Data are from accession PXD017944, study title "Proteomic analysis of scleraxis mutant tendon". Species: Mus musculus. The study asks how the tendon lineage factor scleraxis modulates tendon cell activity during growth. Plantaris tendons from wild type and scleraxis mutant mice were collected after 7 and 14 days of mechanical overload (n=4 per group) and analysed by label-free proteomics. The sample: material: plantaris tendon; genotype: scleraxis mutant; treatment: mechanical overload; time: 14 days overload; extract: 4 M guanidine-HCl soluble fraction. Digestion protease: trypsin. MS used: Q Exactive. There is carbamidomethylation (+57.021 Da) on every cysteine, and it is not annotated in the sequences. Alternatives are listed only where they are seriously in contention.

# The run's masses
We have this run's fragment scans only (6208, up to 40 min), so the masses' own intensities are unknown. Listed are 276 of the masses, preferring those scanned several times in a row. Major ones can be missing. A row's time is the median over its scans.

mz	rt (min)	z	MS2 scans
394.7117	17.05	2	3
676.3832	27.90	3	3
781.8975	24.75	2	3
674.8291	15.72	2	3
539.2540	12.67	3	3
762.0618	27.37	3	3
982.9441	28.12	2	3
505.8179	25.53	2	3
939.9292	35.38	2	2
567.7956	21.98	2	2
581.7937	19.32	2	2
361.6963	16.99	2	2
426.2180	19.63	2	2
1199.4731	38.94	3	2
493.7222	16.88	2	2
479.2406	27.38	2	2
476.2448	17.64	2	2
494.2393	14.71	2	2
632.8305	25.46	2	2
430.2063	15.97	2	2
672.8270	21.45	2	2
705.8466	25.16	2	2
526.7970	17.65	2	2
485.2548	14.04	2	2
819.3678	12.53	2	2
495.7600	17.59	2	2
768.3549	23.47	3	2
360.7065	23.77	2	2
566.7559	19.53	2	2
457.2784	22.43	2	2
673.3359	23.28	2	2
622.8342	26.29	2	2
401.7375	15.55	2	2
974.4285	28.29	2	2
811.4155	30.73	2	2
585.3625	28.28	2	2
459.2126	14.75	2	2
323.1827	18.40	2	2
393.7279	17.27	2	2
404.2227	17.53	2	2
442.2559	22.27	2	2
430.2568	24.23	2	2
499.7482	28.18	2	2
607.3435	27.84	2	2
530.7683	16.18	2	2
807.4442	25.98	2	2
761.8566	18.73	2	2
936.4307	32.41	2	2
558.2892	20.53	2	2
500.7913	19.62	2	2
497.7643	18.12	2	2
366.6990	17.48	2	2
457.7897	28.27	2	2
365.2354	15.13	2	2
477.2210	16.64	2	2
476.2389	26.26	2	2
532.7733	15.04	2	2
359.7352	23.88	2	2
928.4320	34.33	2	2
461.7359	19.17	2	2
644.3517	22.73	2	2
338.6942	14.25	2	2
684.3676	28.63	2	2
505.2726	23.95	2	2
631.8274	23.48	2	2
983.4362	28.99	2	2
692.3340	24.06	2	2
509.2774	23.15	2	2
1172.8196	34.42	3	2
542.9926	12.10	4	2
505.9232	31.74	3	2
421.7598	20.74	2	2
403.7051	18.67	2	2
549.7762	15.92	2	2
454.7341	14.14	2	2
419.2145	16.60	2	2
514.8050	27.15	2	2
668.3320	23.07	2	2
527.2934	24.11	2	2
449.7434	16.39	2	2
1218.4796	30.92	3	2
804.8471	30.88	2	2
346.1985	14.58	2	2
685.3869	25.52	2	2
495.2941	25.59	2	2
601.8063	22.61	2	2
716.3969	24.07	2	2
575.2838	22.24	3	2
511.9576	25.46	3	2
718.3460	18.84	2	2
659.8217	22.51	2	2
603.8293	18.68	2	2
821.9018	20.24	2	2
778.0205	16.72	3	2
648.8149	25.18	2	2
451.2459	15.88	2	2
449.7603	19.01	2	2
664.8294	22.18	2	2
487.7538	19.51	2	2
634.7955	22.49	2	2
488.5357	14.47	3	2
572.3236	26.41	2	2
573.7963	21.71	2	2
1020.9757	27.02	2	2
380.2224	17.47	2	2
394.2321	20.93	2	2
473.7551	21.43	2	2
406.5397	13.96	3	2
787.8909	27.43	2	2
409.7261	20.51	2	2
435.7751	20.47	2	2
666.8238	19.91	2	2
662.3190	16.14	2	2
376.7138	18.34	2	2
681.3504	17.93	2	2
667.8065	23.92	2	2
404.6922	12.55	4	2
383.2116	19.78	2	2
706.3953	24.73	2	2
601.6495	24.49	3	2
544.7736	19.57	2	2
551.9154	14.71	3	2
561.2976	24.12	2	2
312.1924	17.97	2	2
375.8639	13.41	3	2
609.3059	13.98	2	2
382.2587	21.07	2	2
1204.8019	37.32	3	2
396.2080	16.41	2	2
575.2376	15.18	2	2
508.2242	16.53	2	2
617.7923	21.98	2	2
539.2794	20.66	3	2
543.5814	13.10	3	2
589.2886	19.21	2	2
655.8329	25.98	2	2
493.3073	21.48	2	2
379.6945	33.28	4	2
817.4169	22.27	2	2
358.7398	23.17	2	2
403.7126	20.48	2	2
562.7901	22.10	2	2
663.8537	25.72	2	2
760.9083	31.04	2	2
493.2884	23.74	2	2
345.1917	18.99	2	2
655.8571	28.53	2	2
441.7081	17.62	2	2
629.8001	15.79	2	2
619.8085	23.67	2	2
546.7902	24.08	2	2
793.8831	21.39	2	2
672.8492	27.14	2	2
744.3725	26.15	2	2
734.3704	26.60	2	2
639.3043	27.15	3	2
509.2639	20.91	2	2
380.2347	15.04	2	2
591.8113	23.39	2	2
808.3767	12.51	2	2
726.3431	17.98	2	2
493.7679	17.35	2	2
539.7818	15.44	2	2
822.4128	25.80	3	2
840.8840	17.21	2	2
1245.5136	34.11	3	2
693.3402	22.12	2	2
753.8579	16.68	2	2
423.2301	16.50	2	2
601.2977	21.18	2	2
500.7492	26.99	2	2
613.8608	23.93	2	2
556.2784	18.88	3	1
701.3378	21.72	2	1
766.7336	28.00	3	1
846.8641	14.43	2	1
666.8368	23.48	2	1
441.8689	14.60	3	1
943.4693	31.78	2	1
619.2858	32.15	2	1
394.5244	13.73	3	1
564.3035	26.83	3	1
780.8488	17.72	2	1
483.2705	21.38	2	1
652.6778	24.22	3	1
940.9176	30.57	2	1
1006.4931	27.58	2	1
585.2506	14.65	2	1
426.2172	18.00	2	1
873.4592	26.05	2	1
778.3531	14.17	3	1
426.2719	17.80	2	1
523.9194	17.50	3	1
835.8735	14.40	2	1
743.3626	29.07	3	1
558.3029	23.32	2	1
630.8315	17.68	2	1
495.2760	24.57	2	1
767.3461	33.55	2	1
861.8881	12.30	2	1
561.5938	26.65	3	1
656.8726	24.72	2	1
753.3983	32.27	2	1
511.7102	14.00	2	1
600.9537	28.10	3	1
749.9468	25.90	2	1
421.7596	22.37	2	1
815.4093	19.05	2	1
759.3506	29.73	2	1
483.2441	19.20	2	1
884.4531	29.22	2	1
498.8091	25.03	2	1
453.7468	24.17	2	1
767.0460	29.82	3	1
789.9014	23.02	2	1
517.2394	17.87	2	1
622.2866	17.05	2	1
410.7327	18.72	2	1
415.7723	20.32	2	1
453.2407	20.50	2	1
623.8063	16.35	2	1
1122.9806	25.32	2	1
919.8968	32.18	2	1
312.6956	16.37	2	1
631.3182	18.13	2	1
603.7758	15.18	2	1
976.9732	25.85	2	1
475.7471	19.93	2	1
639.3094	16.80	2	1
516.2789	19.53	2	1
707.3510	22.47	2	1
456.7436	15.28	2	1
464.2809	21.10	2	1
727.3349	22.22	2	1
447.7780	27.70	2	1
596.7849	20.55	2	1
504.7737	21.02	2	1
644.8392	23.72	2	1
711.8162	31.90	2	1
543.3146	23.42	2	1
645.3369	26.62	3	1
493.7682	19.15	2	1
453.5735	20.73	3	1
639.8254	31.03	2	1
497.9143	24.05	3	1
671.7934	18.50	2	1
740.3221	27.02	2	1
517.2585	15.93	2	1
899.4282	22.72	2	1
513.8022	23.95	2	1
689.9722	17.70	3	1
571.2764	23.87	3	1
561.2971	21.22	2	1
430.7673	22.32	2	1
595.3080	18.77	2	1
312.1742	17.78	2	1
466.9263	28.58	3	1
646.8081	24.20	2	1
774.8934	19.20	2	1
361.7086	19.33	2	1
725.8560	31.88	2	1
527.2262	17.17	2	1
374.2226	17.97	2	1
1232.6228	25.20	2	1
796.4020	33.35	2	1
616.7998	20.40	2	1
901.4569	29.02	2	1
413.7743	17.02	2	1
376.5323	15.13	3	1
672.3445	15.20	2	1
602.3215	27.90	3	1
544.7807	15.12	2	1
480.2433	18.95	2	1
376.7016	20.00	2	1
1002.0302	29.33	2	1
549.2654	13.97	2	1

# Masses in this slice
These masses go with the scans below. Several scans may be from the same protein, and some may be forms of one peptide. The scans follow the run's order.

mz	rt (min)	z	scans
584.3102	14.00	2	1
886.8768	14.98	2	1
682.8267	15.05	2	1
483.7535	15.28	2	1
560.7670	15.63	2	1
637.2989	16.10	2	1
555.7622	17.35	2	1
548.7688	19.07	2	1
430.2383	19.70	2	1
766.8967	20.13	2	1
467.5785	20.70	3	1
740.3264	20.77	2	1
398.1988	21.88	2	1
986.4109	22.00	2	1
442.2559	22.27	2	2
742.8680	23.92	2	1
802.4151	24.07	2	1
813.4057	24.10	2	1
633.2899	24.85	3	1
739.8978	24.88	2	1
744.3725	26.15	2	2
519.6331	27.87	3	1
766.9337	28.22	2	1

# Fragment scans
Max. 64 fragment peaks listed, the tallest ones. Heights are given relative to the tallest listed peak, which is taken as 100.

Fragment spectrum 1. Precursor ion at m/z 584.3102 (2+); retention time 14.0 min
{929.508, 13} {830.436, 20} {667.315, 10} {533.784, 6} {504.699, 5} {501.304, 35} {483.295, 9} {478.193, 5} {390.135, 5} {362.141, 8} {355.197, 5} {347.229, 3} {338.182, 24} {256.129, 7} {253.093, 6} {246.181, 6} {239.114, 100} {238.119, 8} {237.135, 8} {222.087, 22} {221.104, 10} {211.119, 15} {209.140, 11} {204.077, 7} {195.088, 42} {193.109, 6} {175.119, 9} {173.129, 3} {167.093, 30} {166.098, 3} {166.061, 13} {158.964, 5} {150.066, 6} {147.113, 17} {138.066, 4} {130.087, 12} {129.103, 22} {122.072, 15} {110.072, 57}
ID: THVTNNPGTVK [99%]
From: PDZ and LIM domain 5 (Pdlim5, Q9CRA2)
Peak identities:
| m/z | ion |
|---|---|
| 110.072 | imm H |
| 129.103 | y1-H2O |
| 130.087 | y1-NH3 |
| 147.113 | y1 |
| 209.140 | internal-HV-CO |
| 211.119 | a2 |
| 221.104 | b2-H2O |
| 237.135 | internal-HV |
| 238.119 | internal-PGT-H2O |
| 239.114 | b2 |
| 246.181 | y2 |
| 256.129 | internal-PGT |
| 338.182 | b3 |
| 347.229 | y3 |
| 355.197 | internal-PGTV |
| 483.295 | y5-H2O |
| 501.304 | y5 |
| 533.784 | y10^2 |
| 667.315 | b6 |
| 830.436 | y8 |
| 929.508 | y9 |

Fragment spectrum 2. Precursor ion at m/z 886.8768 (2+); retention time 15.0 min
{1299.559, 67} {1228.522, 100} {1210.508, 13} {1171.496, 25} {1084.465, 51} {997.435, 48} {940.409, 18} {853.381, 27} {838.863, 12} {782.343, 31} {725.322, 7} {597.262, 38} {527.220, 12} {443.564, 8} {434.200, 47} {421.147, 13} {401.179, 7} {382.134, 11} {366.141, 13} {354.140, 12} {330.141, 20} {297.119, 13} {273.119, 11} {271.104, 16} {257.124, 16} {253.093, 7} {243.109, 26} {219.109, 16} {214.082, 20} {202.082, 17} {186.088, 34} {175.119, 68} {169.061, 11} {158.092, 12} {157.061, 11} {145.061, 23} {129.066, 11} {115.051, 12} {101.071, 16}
ID: GSSGGQAGSSGSAGQYGSDR [99%]
From: Myozenin-1 (Myoz1, Q9JK37)
Peak identities:
| m/z | ion |
|---|---|
| 101.071 | imm Q |
| 115.051 | internal-GG |
| 129.066 | internal-AG |
| 145.061 | b2 |
| 158.092 | y1-NH3 |
| 175.119 | y1 |
| 186.088 | internal-GQ |
| 202.082 | internal-SGG |
| 214.082 | b3-H2O |
| 243.109 | internal-GGQ |
| 257.124 | internal-GQA |
| 271.104 | b4-H2O |
| 273.119 | y2-NH3 |
| 330.141 | internal-SGGQ |
| 434.200 | y4 |
| 527.220 | b7-H2O |
| 597.262 | y5 |
| 725.322 | y6 |
| 782.343 | y7 |
| 853.381 | y8 |
| 940.409 | y9 |
| 997.435 | y10 |
| 1084.465 | y11 |
| 1171.496 | y12 |
| 1210.508 | y13-H2O |
| 1228.522 | y13 |
| 1299.559 | y14 |

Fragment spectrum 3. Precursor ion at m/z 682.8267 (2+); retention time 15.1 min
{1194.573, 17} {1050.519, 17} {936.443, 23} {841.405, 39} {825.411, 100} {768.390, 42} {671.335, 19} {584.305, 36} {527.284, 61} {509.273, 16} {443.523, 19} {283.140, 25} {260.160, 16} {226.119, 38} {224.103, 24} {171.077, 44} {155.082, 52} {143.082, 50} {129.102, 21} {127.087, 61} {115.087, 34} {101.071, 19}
ID: GP[Oxidation]SGPQGPSGPP[Oxidation]GP[Oxidation]K [65%]
From: Collagen alpha-1(I) chain (Col1a1, P11087), if the peptide is right
Peak identities:
| m/z | ion |
|---|---|
| 101.071 | imm Q |
| 127.087 | internal-GP-CO |
| 129.102 | y1-H2O |
| 143.082 | a2 |
| 155.082 | internal-GP |
| 171.077 | b2 |
| 226.119 | internal-PQ |
| 260.160 | y2 |
| 283.140 | internal-GPQ |
| 527.284 | y5 |
| 584.305 | y6 |
| 671.335 | y7 |
| 768.390 | y8 |
| 825.411 | y9 |
| 936.443 | y10-NH3 |
| 1050.519 | y11 |
| 1194.573 | y13 |

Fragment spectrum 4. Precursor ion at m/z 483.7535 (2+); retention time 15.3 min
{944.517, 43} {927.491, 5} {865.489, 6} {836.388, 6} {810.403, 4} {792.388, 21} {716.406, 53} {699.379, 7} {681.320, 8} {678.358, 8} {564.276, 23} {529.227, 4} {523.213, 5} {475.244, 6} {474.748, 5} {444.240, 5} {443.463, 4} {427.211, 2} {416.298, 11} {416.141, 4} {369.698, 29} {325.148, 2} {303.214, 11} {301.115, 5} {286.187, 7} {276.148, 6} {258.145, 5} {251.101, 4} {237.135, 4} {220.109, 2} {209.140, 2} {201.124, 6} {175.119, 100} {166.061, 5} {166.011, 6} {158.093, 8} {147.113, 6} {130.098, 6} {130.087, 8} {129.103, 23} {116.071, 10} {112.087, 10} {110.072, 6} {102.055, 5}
ID: LDGNEIKR and a sodium ion in place of a proton (+21.982 Da), position not fixed by the fragments [90%]
From: Fibromodulin (Fmod, P50608)
Peak identities:
| m/z | ion |
|---|---|
| 102.055 | imm E |
| 112.087 | imm R-NH3 |
| 158.093 | y1-NH3 |
| 175.119 | y1 |
| 251.101 | b2 |
| 286.187 | y2-NH3 |
| 301.115 | internal-GNE |
| 303.214 | y2 |
| 416.298 | y3 |
| 427.211 | y7^2 |
| 474.748 | precursor-H2O^2 |
| 475.244 | precursor-NH3^2 |
| 699.379 | y6-NH3 |
| 716.406 | y6 |
| 792.388 | b7 |
| 836.388 | y7-NH3 |

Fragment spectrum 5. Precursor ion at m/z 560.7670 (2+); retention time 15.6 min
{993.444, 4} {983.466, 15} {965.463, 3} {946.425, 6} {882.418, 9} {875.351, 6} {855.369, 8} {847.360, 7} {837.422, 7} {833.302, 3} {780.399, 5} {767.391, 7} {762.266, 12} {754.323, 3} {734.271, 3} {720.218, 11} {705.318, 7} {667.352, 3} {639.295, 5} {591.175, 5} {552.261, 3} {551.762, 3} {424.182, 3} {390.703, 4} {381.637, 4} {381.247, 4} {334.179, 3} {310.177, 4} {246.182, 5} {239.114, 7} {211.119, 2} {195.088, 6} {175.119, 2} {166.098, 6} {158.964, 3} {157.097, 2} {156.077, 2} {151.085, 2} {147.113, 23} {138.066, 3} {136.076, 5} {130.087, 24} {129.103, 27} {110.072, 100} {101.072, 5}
ID: HTDQEELVK with a sodium ion in place of a proton (+21.982 Da) (unlocalised) [90%]
From: Collagen alpha-3(VI) chain (Col6a3, E9PWQ3)
Peak identities:
| m/z | ion |
|---|---|
| 101.072 | imm Q |
| 110.072 | imm H |
| 129.103 | y1-H2O |
| 130.087 | y1-NH3 |
| 147.113 | y1 |
| 211.119 | a2 |
| 239.114 | b2 |
| 246.182 | y2 |
| 381.637 | b6^2 |
| 551.762 | precursor-H2O^2 |
| 552.261 | precursor-H2O^2 isotope |
| 734.271 | a6 |
| 762.266 | b6 |
| 767.391 | y6 |
| 847.360 | a7 |
| 875.351 | b7 |
| 882.418 | y7 |
| 965.463 | y8-H2O |
| 983.466 | y8 |

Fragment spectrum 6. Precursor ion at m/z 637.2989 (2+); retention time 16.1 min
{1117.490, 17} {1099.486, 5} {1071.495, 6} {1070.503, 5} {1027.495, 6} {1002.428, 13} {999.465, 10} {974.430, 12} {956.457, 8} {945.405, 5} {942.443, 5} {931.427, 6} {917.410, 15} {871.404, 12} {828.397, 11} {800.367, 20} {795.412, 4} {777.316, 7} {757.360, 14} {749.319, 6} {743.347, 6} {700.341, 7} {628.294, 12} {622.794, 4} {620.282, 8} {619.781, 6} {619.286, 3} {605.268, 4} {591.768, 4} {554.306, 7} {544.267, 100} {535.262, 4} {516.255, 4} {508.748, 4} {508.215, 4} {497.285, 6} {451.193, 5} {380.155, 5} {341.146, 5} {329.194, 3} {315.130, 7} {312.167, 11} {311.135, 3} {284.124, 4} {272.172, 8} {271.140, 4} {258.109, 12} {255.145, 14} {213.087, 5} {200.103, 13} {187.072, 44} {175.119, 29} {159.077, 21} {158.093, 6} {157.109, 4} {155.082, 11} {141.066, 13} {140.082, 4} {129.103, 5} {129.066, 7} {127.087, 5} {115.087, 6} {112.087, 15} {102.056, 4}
ID: unassigned

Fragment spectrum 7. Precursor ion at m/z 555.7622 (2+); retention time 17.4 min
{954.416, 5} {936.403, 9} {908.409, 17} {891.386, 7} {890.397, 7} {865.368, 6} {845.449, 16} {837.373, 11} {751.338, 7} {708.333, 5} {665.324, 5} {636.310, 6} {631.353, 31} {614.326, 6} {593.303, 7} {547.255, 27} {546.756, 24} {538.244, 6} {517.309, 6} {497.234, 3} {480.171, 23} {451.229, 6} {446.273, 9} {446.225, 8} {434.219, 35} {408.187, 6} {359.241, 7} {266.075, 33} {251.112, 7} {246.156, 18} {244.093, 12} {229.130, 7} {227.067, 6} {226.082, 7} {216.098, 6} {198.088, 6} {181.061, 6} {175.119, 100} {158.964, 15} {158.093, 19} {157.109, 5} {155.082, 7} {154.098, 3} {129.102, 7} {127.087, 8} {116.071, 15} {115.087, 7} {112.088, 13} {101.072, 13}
ID: no peptide assigned

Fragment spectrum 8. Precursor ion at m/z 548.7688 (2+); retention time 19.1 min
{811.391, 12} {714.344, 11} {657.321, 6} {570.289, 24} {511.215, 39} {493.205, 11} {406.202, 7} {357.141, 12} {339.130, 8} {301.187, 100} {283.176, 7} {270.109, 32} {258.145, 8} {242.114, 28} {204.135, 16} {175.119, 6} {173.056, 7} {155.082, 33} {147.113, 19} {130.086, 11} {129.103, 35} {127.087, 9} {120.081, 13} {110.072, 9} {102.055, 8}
ID: DGIPGSPGDPGK [99%]
From: Collagen alpha-3(VI) chain (Col6a3, E9PWQ3)
Peak identities:
| m/z | ion |
|---|---|
| 127.087 | internal-PG-CO |
| 129.103 | y1-H2O |
| 130.086 | y1-NH3 |
| 147.113 | y1 |
| 155.082 | internal-PG |
| 173.056 | b2 |
| 204.135 | y2 |
| 242.114 | internal-PGS |
| 258.145 | a3 |
| 270.109 | internal-PGD |
| 283.176 | y3-H2O |
| 301.187 | y3 |
| 357.141 | internal-SPGD |
| 406.202 | y9^2 |
| 511.215 | internal-PGSPGD |
| 570.289 | y6 |
| 657.321 | y7 |
| 714.344 | y8 |
| 811.391 | y9 |

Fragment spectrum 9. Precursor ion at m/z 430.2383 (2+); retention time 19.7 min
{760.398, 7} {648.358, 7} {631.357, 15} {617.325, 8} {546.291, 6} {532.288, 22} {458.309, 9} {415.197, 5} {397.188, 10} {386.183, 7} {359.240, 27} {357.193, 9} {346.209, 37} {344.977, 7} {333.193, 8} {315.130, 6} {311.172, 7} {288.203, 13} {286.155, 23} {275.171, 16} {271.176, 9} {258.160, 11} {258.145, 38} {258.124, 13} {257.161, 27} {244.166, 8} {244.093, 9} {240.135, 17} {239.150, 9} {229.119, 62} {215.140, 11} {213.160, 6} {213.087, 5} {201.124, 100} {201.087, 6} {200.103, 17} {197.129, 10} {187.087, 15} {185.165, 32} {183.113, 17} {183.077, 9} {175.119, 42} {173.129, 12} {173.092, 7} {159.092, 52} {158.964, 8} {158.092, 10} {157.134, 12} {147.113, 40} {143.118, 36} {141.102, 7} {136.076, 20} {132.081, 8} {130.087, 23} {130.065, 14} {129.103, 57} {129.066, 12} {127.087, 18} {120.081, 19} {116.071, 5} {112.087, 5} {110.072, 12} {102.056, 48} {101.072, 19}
ID: VEVWAQK [99%]
From: Tenascin-N (Tnn, Q80Z71)
Peak identities:
| m/z | ion |
|---|---|
| 101.072 | imm Q |
| 102.056 | imm E |
| 129.103 | y1-H2O |
| 130.087 | y1-NH3 |
| 147.113 | y1 |
| 159.092 | imm W |
| 201.124 | a2 |
| 229.119 | b2 |
| 257.161 | y2-H2O |
| 258.145 | y2-NH3 |
| 275.171 | y2 |
| 346.209 | y3 |
| 357.193 | internal-VWA |
| 386.183 | internal-WAQ |
| 397.188 | internal-EVW-H2O |
| 415.197 | internal-EVW |
| 532.288 | y4 |
| 631.357 | y5 |
| 760.398 | y6 |

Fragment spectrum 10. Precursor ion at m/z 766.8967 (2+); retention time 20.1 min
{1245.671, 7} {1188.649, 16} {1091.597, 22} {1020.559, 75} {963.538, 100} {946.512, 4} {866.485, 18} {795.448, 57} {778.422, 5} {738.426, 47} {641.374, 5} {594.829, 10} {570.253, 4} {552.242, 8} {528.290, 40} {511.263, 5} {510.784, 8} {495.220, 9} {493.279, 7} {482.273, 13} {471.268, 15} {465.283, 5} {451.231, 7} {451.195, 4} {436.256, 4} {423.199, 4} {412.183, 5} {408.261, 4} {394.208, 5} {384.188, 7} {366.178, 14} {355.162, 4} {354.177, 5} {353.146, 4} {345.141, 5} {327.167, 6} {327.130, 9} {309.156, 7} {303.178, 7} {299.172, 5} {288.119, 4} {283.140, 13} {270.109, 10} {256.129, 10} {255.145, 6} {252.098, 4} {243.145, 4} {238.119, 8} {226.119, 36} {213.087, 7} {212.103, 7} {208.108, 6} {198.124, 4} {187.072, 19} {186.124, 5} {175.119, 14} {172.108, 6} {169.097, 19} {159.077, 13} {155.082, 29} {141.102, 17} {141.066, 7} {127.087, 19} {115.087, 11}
ID: GETGPAGPAGPIGPAGAR [99%]
From: Collagen alpha-1(I) chain (Col1a1, P11087)
Peak identities:
| m/z | ion |
|---|---|
| 127.087 | internal-GP-CO |
| 141.102 | internal-PA-CO |
| 155.082 | internal-GP |
| 159.077 | a2 |
| 169.097 | internal-PA |
| 175.119 | y1 |
| 187.072 | b2 |
| 226.119 | internal-GPA |
| 238.119 | internal-TGP-H2O |
| 256.129 | internal-TGP |
| 270.109 | b3-H2O |
| 283.140 | internal-GPAG |
| 288.119 | b3 |
| 303.178 | y3 |
| 327.130 | b4-H2O |
| 327.167 | internal-TGPA |
| 345.141 | b4 |
| 394.208 | internal-PAGPA |
| 436.256 | internal-PAGPI |
| 451.231 | internal-PAGPAG |
| 471.268 | y5 |
| 482.273 | y11^2 |
| 493.279 | internal-PAGPIG |
| 495.220 | b6-H2O |
| 510.784 | y12^2 |
| 511.263 | y6-NH3 |
| 528.290 | y6 |
| 552.242 | b7-H2O |
| 570.253 | b7 |
| 594.829 | y14^2 |
| 641.374 | y7 |
| 738.426 | y8 |
| 778.422 | y9-NH3 |
| 795.448 | y9 |
| 866.485 | y10 |
| 946.512 | y11-NH3 |
| 963.538 | y11 |
| 1020.559 | y12 |
| 1091.597 | y13 |
| 1188.649 | y14 |
| 1245.671 | y15 |

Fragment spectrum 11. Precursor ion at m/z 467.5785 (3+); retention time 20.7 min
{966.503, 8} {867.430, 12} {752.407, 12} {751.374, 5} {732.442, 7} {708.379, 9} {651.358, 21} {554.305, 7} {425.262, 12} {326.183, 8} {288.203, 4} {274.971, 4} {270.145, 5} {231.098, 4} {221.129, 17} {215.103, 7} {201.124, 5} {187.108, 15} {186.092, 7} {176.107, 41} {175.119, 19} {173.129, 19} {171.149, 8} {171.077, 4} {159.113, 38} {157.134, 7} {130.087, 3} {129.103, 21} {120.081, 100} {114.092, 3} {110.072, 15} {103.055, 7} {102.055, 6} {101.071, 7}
ID: FTSVVDTPEHLR [99%]
From: Nebulin (Neb, A0A571BF58)
Peak identities:
| m/z | ion |
|---|---|
| 102.055 | imm E |
| 110.072 | imm H |
| 120.081 | imm F |
| 159.113 | internal-SV-CO |
| 175.119 | y1 |
| 187.108 | internal-SV |
| 215.103 | internal-VD |
| 221.129 | a2 |
| 288.203 | y2 |
| 326.183 | y5^2 |
| 425.262 | y3 |
| 554.305 | y4 |
| 651.358 | y5 |
| 752.407 | y6 |
| 867.430 | y7 |
| 966.503 | y8 |

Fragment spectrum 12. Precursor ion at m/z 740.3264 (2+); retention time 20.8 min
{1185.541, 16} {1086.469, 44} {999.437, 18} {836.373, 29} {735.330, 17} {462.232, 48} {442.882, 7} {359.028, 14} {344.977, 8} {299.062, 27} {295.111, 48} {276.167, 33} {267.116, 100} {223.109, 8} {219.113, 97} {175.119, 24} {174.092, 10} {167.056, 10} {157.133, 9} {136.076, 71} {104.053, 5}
ID: YMVSYTSADGETR [99%]
From: Tenascin-N (Tnn, Q80Z71)
Peak identities:
| m/z | ion |
|---|---|
| 104.053 | imm M |
| 136.076 | imm Y |
| 175.119 | y1 |
| 267.116 | a2 |
| 276.167 | y2 |
| 295.111 | b2 |
| 462.232 | y4 |
| 735.330 | y7 |
| 836.373 | y8 |
| 999.437 | y9 |
| 1086.469 | y10 |
| 1185.541 | y11 |

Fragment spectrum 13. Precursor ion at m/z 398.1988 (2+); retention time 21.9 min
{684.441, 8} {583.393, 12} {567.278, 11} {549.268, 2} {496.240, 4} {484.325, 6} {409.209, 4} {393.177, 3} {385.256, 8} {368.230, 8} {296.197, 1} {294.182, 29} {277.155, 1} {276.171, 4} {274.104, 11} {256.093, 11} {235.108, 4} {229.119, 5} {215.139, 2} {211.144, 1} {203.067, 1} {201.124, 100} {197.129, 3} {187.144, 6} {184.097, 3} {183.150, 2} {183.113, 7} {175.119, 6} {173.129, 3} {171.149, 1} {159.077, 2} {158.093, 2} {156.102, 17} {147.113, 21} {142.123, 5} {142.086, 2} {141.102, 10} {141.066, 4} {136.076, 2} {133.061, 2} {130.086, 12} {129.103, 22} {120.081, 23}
ID: DIASDFK [98%]
From: Nebulin (Neb, A0A571BF58)
Peak identities:
| m/z | ion |
|---|---|
| 120.081 | imm F |
| 129.103 | y1-H2O |
| 130.086 | y1-NH3 |
| 141.066 | internal-AS-H2O |
| 147.113 | y1 |
| 159.077 | internal-AS |
| 201.124 | a2 |
| 203.067 | internal-SD |
| 229.119 | b2 |
| 256.093 | internal-ASD-H2O |
| 274.104 | internal-ASD |
| 276.171 | y2-H2O |
| 277.155 | y2-NH3 |
| 294.182 | y2 |
| 409.209 | y3 |
| 496.240 | y4 |
| 549.268 | y5-H2O |
| 567.278 | y5 |

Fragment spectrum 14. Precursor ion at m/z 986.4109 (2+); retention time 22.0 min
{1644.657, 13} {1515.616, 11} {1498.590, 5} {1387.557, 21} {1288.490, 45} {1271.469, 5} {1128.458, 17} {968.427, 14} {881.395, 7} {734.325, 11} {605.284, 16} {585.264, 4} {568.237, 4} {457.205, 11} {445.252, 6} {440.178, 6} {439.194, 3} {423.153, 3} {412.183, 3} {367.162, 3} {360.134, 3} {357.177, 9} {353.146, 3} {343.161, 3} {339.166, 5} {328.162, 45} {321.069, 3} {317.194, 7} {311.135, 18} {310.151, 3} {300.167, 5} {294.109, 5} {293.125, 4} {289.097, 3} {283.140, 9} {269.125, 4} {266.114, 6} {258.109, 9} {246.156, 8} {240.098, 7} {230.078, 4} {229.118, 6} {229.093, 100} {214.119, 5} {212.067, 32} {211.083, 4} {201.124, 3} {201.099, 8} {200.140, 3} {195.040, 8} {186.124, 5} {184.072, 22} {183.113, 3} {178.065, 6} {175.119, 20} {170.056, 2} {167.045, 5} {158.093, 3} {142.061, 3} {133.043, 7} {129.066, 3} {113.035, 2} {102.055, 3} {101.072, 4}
ID: NNVEQVCCSFECQAAR [99%]
From: Collagen alpha-1(VI) chain (Col6a1, Q04857)
Peak identities:
| m/z | ion |
|---|---|
| 101.072 | imm Q |
| 102.055 | imm E |
| 133.043 | imm C(cam) |
| 158.093 | y1-NH3 |
| 175.119 | y1 |
| 186.124 | internal-NV-CO |
| 201.099 | a2 |
| 201.124 | internal-VE-CO |
| 211.083 | b2-H2O |
| 212.067 | b2-NH3 |
| 214.119 | internal-NV |
| 229.093 | b2 |
| 229.118 | internal-VE |
| 240.098 | internal-EQ-H2O |
| 246.156 | y2 |
| 258.109 | internal-EQ |
| 289.097 | internal-CQ |
| 300.167 | a3 |
| 310.151 | b3-H2O |
| 311.135 | b3-NH3 |
| 317.194 | y3 |
| 321.069 | internal-CC |
| 328.162 | b3 |
| 339.166 | internal-VEQ-H2O |
| 343.161 | internal-NVE |
| 357.177 | internal-VEQ |
| 360.134 | internal-CQA |
| 439.194 | b4-H2O |
| 440.178 | b4-NH3 |
| 445.252 | y4 |
| 457.205 | b4 |
| 568.237 | b5-NH3 |
| 585.264 | b5 |
| 605.284 | y5 |
| 734.325 | y6 |
| 881.395 | y7 |
| 968.427 | y8 |
| 1128.458 | y9 |
| 1271.469 | y10-NH3 |
| 1288.490 | y10 |
| 1387.557 | y11 |
| 1498.590 | y12-NH3 |
| 1515.616 | y12 |
| 1644.657 | y13 |

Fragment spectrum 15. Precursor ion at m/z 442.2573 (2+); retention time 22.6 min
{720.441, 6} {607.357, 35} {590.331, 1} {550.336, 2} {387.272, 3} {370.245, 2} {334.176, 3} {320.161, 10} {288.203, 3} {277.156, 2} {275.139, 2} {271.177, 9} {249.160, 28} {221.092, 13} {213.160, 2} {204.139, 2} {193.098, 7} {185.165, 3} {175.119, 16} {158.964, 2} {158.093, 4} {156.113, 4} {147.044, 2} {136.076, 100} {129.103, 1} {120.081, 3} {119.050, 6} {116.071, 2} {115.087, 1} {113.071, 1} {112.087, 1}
ID: YIGYVIR [99%]
From: Collagen alpha-3(VI) chain (Col6a3, E9PWQ3)
Peak identities:
| m/z | ion |
|---|---|
| 112.087 | imm R-NH3 |
| 136.076 | imm Y |
| 158.093 | y1-NH3 |
| 175.119 | y1 |
| 185.165 | internal-VI-CO |
| 193.098 | internal-GY-CO |
| 213.160 | internal-VI |
| 221.092 | internal-GY |
| 249.160 | a2 |
| 271.177 | y2-NH3 |
| 277.156 | b2 |
| 288.203 | y2 |
| 320.161 | internal-GYV |
| 334.176 | b3 |
| 370.245 | y3-NH3 |
| 387.272 | y3 |
| 550.336 | y4 |
| 590.331 | y5-NH3 |
| 607.357 | y5 |
| 720.441 | y6 |

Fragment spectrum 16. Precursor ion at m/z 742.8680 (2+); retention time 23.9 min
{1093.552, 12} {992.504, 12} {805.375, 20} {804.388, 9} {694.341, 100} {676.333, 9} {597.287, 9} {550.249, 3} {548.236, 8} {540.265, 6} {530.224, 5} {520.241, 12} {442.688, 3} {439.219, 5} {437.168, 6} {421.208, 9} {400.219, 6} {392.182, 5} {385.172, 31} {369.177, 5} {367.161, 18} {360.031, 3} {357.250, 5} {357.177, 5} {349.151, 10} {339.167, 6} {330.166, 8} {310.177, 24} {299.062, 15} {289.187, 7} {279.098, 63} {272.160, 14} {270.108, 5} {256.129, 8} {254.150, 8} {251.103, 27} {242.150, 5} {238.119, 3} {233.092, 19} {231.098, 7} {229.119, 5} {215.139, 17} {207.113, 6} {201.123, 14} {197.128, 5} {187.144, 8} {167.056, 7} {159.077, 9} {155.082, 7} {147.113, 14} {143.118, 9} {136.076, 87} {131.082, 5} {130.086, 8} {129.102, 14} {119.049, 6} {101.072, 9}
ID: YDITGLQPGTEYK [99%]
From: Tenascin-N (Tnn, Q80Z71)
Peak identities:
| m/z | ion |
|---|---|
| 101.072 | imm Q |
| 129.102 | y1-H2O |
| 130.086 | y1-NH3 |
| 131.082 | internal-TG-CO |
| 136.076 | imm Y |
| 147.113 | y1 |
| 155.082 | internal-PG |
| 159.077 | internal-TG |
| 187.144 | internal-IT-CO |
| 197.128 | internal-IT-H2O |
| 201.123 | internal-DI-CO |
| 215.139 | internal-IT |
| 229.119 | internal-DI |
| 231.098 | internal-TE |
| 238.119 | internal-PGT-H2O |
| 242.150 | internal-LQ |
| 251.103 | a2 |
| 254.150 | internal-ITG-H2O |
| 256.129 | internal-PGT |
| 272.160 | internal-ITG |
| 279.098 | b2 |
| 310.177 | y2 |
| 330.166 | internal-DIT |
| 385.172 | internal-PGTE |
| 392.182 | b3 |
| 400.219 | internal-TGLQ |
| 421.208 | y3-H2O |
| 439.219 | y3 |
| 540.265 | y4 |
| 548.236 | internal-PGTEY |
| 550.249 | b5 |
| 597.287 | y5 |
| 676.333 | y6-H2O |
| 694.341 | y6 |
| 804.388 | y7-H2O |
| 805.375 | y7-NH3 |
| 992.504 | y9 |
| 1093.552 | y10 |

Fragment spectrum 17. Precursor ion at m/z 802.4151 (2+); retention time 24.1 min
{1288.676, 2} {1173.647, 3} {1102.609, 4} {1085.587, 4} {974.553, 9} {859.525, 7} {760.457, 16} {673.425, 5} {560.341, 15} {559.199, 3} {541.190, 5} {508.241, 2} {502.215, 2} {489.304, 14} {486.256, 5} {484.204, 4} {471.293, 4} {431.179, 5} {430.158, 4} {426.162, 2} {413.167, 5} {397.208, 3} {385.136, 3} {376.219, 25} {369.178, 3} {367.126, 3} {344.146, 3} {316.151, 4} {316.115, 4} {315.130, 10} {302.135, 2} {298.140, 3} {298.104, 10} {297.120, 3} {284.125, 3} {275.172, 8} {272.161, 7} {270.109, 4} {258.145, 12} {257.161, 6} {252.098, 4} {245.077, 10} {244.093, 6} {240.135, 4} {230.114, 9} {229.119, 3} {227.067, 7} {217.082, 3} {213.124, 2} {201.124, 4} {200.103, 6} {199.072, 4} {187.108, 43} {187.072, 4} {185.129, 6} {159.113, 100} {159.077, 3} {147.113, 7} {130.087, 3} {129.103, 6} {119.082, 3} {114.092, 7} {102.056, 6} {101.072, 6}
ID: SVEDAQDVSLALTQK [99%]
From: Collagen alpha-3(VI) chain (Col6a3, E9PWQ3)
Peak identities:
| m/z | ion |
|---|---|
| 101.072 | imm Q |
| 102.056 | imm E |
| 129.103 | y1-H2O |
| 130.087 | y1-NH3 |
| 147.113 | y1 |
| 159.077 | internal-DA-CO |
| 159.113 | a2 |
| 185.129 | internal-LA |
| 187.072 | internal-DA |
| 187.108 | b2 |
| 200.103 | internal-AQ |
| 201.124 | internal-SL |
| 217.082 | internal-ED-CO |
| 227.067 | internal-ED-H2O |
| 229.119 | internal-VE |
| 230.114 | internal-TQ |
| 244.093 | internal-QD |
| 245.077 | internal-ED |
| 257.161 | y2-H2O |
| 258.145 | y2-NH3 |
| 272.161 | internal-SLA |
| 275.172 | y2 |
| 284.125 | internal-DVS-H2O |
| 298.104 | internal-EDA-H2O |
| 298.140 | b3-H2O |
| 302.135 | internal-DVS |
| 315.130 | internal-DAQ |
| 316.115 | internal-EDA |
| 316.151 | b3 |
| 344.146 | internal-VED |
| 376.219 | y3 |
| 413.167 | b4-H2O |
| 430.158 | internal-DAQD |
| 431.179 | b4 |
| 471.293 | y4-H2O |
| 484.204 | b5-H2O |
| 489.304 | y4 |
| 502.215 | b5 |
| 560.341 | y5 |
| 673.425 | y6 |
| 760.457 | y7 |
| 859.525 | y8 |
| 974.553 | y9 |
| 1085.587 | y10-NH3 |
| 1102.609 | y10 |
| 1173.647 | y11 |
| 1288.676 | y12 |

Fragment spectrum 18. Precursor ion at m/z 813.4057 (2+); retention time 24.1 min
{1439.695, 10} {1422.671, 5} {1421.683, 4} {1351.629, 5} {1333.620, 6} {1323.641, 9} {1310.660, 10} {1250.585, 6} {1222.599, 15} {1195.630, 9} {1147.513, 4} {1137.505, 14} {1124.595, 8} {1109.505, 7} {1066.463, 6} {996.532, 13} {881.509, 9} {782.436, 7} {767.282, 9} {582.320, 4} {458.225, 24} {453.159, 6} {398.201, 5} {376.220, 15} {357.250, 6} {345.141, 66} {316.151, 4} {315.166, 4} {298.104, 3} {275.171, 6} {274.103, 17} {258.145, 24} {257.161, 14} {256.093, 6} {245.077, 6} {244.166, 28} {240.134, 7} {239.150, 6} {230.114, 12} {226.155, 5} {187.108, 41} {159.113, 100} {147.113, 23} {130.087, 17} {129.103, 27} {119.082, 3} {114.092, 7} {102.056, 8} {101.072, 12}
Compared with scan 17, this peptide measures about 21.98 Da heavier. The peaks in common include scan 17's b2, b3, y1, y2 and y3. Shifted by that mass: that scan's y9 to 996.532, y10 to 1124.595, y11 to 1195.630, y12 to 1310.660.
ID: SVEDAQDVSLALTQK with a sodium ion in place of a proton (+21.982 Da); the site is not settled [90%]
From: Collagen alpha-3(VI) chain (Col6a3, E9PWQ3)
Peak identities:
| m/z | ion |
|---|---|
| 101.072 | imm Q |
| 102.056 | imm E |
| 129.103 | y1-H2O |
| 130.087 | y1-NH3 |
| 147.113 | y1 |
| 159.113 | a2 |
| 187.108 | b2 |
| 230.114 | internal-TQ |
| 245.077 | internal-ED |
| 257.161 | y2-H2O |
| 258.145 | y2-NH3 |
| 275.171 | y2 |
| 316.151 | b3 |
| 376.220 | y3 |
| 767.282 | b7 |
| 996.532 | y9 |
| 1066.463 | b10 |
| 1109.505 | a11 |
| 1124.595 | y10 |
| 1137.505 | b11 |
| 1195.630 | y11 |
| 1222.599 | a12 |
| 1250.585 | b12 |
| 1310.660 | y12 |
| 1323.641 | a13 |
| 1333.620 | b13-H2O |
| 1351.629 | b13 |
| 1421.683 | y13-H2O |
| 1422.671 | y13-NH3 |
| 1439.695 | y13 |

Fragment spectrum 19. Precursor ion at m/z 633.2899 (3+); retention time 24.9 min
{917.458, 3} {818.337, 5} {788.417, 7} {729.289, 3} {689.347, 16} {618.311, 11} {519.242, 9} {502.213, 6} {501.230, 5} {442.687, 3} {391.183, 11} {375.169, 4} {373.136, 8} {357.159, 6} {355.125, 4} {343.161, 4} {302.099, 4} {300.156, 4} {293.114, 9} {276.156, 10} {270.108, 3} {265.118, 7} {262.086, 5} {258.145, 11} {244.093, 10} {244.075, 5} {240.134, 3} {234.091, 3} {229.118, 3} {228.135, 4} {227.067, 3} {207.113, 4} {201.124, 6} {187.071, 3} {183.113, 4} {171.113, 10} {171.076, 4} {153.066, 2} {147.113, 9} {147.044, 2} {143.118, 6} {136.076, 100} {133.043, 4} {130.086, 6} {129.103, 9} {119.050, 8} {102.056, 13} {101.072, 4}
ID: CTLADDAAYEVAVQDEK [99%]
From: Myosin-binding protein C, fast-type (Mybpc2, Q5XKE0)
Peak identities:
| m/z | ion |
|---|---|
| 101.072 | imm Q |
| 102.056 | imm E |
| 129.103 | y1-H2O |
| 130.086 | y1-NH3 |
| 133.043 | a1 |
| 136.076 | imm Y |
| 143.118 | internal-VA-CO |
| 147.113 | y1 |
| 171.113 | internal-VA |
| 187.071 | internal-AD |
| 201.124 | internal-EV-CO |
| 228.135 | internal-VQ |
| 229.118 | internal-EV |
| 234.091 | a2 |
| 244.075 | b2-H2O |
| 244.093 | internal-QD |
| 258.145 | y2-H2O |
| 262.086 | b2 |
| 265.118 | internal-YE-CO |
| 276.156 | y2 |
| 293.114 | internal-YE |
| 300.156 | internal-LAD |
| 302.099 | internal-ADD |
| 343.161 | internal-VQD |
| 355.125 | internal-QDE-H2O |
| 357.159 | b3-H2O |
| 373.136 | internal-QDE |
| 375.169 | b3 |
| 391.183 | y3 |
| 501.230 | y4-H2O |
| 502.213 | y4-NH3 |
| 519.242 | y4 |
| 618.311 | y5 |
| 689.347 | y6 |
| 729.289 | b7-H2O |
| 788.417 | y7 |
| 818.337 | b8 |
| 917.458 | y8 |

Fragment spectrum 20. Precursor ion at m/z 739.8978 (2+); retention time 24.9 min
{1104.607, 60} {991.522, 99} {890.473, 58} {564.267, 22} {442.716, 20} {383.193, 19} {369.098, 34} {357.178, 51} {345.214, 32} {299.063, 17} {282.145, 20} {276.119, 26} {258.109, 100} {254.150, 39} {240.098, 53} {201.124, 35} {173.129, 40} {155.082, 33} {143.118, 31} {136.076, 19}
ID: SSTVLTGLRPGVEY [90%]
From: Tenascin-N (Tnn, Q80Z71)
Peak identities:
| m/z | ion |
|---|---|
| 136.076 | imm Y |
| 155.082 | internal-PG |
| 173.129 | internal-TV-CO |
| 201.124 | internal-TV |
| 254.150 | internal-PGV |
| 258.109 | b3-H2O |
| 276.119 | b3 |
| 357.178 | b4-H2O |
| 383.193 | internal-PGVE |
| 564.267 | y5 |
| 890.473 | y8 |
| 991.522 | y9 |
| 1104.607 | y10 |

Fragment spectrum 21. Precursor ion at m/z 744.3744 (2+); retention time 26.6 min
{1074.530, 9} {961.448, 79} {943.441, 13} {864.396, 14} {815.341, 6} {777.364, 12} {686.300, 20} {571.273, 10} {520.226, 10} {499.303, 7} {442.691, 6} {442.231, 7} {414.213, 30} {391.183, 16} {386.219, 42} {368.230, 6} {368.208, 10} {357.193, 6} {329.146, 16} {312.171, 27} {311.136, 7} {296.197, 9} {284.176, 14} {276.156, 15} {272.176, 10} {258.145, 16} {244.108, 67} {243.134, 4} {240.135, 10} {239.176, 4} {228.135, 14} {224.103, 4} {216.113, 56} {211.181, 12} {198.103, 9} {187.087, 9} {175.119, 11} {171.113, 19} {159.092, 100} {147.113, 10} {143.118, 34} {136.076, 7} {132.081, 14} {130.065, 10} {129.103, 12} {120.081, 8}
ID: GIGWIPSGSLEDEK [99%]
From: Nebulin (Neb, A0A571BF58)
Peak identities:
| m/z | ion |
|---|---|
| 129.103 | y1-H2O |
| 143.118 | a2 |
| 147.113 | y1 |
| 159.092 | imm W |
| 171.113 | b2 |
| 216.113 | internal-GW-CO |
| 228.135 | b3 |
| 243.134 | internal-LE |
| 244.108 | internal-GW |
| 258.145 | y2-H2O |
| 276.156 | y2 |
| 329.146 | internal-PSGS |
| 357.193 | internal-IGW |
| 386.219 | a4 |
| 391.183 | y3 |
| 414.213 | b4 |
| 442.231 | internal-PSGSL |
| 520.226 | y4 |
| 571.273 | internal-PSGSLE |
| 777.364 | y7 |
| 864.396 | y8 |
| 943.441 | y9-H2O |
| 961.448 | y9 |
| 1074.530 | y10 |

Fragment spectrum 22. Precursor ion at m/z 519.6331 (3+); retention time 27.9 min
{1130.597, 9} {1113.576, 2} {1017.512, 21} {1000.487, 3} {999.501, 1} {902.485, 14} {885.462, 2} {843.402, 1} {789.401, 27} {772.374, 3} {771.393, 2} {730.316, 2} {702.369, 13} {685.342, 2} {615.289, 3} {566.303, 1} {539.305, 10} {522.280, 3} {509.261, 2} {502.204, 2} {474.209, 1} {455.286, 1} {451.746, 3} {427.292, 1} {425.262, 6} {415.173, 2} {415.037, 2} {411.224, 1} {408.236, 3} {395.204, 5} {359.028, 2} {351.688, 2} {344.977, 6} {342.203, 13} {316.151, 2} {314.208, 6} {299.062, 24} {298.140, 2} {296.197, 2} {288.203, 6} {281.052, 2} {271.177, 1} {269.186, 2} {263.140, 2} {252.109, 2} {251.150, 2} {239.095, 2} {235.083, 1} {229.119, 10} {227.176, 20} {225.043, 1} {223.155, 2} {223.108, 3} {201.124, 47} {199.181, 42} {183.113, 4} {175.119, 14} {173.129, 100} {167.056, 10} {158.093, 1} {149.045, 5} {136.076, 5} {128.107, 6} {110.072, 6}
ID: SLILLDLSYNHLR [99%]
From: Fibromodulin (Fmod, P50608)
Peak identities:
| m/z | ion |
|---|---|
| 110.072 | imm H |
| 136.076 | imm Y |
| 158.093 | y1-NH3 |
| 173.129 | a2 |
| 175.119 | y1 |
| 183.113 | b2-H2O |
| 199.181 | internal-LI-CO |
| 201.124 | b2 |
| 223.155 | internal-HL-CO |
| 227.176 | internal-LI |
| 229.119 | internal-LD |
| 251.150 | internal-HL |
| 252.109 | internal-NH |
| 271.177 | y2-NH3 |
| 288.203 | y2 |
| 296.197 | b3-H2O |
| 298.140 | internal-DLS-H2O |
| 314.208 | b3 |
| 316.151 | internal-DLS |
| 342.203 | internal-LLD |
| 351.688 | y5^2 |
| 395.204 | y6^2 |
| 408.236 | y3-NH3 |
| 415.173 | internal-YNH |
| 425.262 | y3 |
| 427.292 | b4 |
| 451.746 | y7^2 |
| 455.286 | internal-ILLD |
| 502.204 | internal-SYNH |
| 509.261 | y8^2 |
| 522.280 | y4-NH3 |
| 539.305 | y4 |
| 685.342 | y5-NH3 |
| 702.369 | y5 |
| 771.393 | y6-H2O |
| 772.374 | y6-NH3 |
| 789.401 | y6 |
| 885.462 | y7-NH3 |
| 902.485 | y7 |
| 999.501 | y8-H2O |
| 1000.487 | y8-NH3 |
| 1017.512 | y8 |
| 1113.576 | y9-NH3 |
| 1130.597 | y9 |

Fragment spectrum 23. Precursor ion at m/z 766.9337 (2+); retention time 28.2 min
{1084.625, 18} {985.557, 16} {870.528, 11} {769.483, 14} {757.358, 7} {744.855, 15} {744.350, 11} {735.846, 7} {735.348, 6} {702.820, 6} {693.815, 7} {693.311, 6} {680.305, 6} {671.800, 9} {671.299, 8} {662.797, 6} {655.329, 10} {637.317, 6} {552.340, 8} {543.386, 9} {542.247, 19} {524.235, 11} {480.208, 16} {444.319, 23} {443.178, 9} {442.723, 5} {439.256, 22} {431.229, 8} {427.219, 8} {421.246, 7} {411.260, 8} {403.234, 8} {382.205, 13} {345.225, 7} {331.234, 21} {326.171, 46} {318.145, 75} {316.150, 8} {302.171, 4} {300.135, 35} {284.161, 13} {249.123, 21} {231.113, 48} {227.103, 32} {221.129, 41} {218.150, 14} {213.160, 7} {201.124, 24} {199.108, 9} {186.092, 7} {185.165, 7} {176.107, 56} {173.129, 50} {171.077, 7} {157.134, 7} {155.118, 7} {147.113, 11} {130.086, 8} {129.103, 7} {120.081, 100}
ID: FTSIVDTPEVILAK [99%]
From: Nebulin (Neb, A0A571BF58)
Peak identities:
| m/z | ion |
|---|---|
| 120.081 | imm F |
| 129.103 | y1-H2O |
| 130.086 | y1-NH3 |
| 147.113 | y1 |
| 185.165 | internal-IV-CO |
| 199.108 | internal-TP |
| 201.124 | y2-NH3 |
| 213.160 | internal-IV |
| 218.150 | y2 |
| 221.129 | a2 |
| 227.103 | internal-PE |
| 231.113 | b2-H2O |
| 249.123 | b2 |
| 284.161 | internal-TSI-H2O |
| 302.171 | internal-TSI |
| 316.150 | internal-VDT |
| 318.145 | b3-H2O |
| 326.171 | internal-PEV |
| 331.234 | y3 |
| 427.219 | internal-TPEV |
| 431.229 | b4-H2O |
| 439.256 | internal-PEVI |
| 443.178 | internal-DTPE |
| 444.319 | y4 |
| 543.386 | y5 |
| 552.340 | internal-PEVIL |
| 769.483 | y7 |
| 870.528 | y8 |
| 985.557 | y9 |
| 1084.625 | y10 |

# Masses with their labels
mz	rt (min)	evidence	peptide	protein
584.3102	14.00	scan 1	THVTNNPGTVK	Pdlim5
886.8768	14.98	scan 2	GSSGGQAGSSGSAGQYGSDR	Myoz1
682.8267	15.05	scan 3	GP[Oxidation]SGPQGPSGPP[Oxidation]GP[Oxidation]K (uncertain)	Col1a1, if the peptide is right
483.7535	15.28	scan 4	LDGNEIKR with a sodium ion in place of a proton (+21.982 Da); the site is not settled	Fmod
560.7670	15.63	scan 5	HTDQEELVK, carrying a sodium ion in place of a proton (+21.982 Da) at an undetermined site	Col6a3
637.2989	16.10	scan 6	unassigned	-
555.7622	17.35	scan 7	unassigned	-
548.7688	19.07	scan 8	DGIPGSPGDPGK	Col6a3
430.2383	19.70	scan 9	VEVWAQK	Tnn
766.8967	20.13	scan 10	GETGPAGPAGPIGPAGAR	Col1a1
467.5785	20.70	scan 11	FTSVVDTPEHLR	Neb
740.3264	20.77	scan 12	YMVSYTSADGETR	Tnn
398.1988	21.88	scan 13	DIASDFK	Neb
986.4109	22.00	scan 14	NNVEQVCCSFECQAAR	Col6a1
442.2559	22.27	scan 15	YIGYVIR	Col6a3
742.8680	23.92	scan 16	YDITGLQPGTEYK	Tnn
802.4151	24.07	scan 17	SVEDAQDVSLALTQK	Col6a3
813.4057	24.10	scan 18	SVEDAQDVSLALTQK, carrying a sodium ion in place of a proton (+21.982 Da) at an undetermined site	Col6a3
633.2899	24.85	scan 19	CTLADDAAYEVAVQDEK	Mybpc2
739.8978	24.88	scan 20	SSTVLTGLRPGVEY	Tnn
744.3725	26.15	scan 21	GIGWIPSGSLEDEK	Neb
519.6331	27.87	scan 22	SLILLDLSYNHLR	Fmod
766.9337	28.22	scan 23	FTSIVDTPEVILAK	Neb

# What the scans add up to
- Scans 4 and 22: 2 peptides of Fibromodulin (Fmod, P50608). These scans cover residues 224-236 and 350-357 of its 376 residues.
- Scans 5, 8, 15, 17 and 18: 4 peptides of Collagen alpha-3(VI) chain (Col6a3, E9PWQ3). These scans cover residues 1369-1377, 1752-1766, 2182-2193 and 2638-2644 of its 3284 residues.
- Scans 9, 12, 16 and 20: 4 peptides of Tenascin-N (Tnn, Q80Z71). These scans cover residues 408-420, 649-661, 670-683 and 1037-1043 of its 1560 residues.
- Scans 11, 13, 21 and 23: 4 peptides of Nebulin (Neb, A0A571BF58). These scans cover residues 2296-2302, 2659-2672, 4395-4408 and 6211-6222 of its 7523 residues.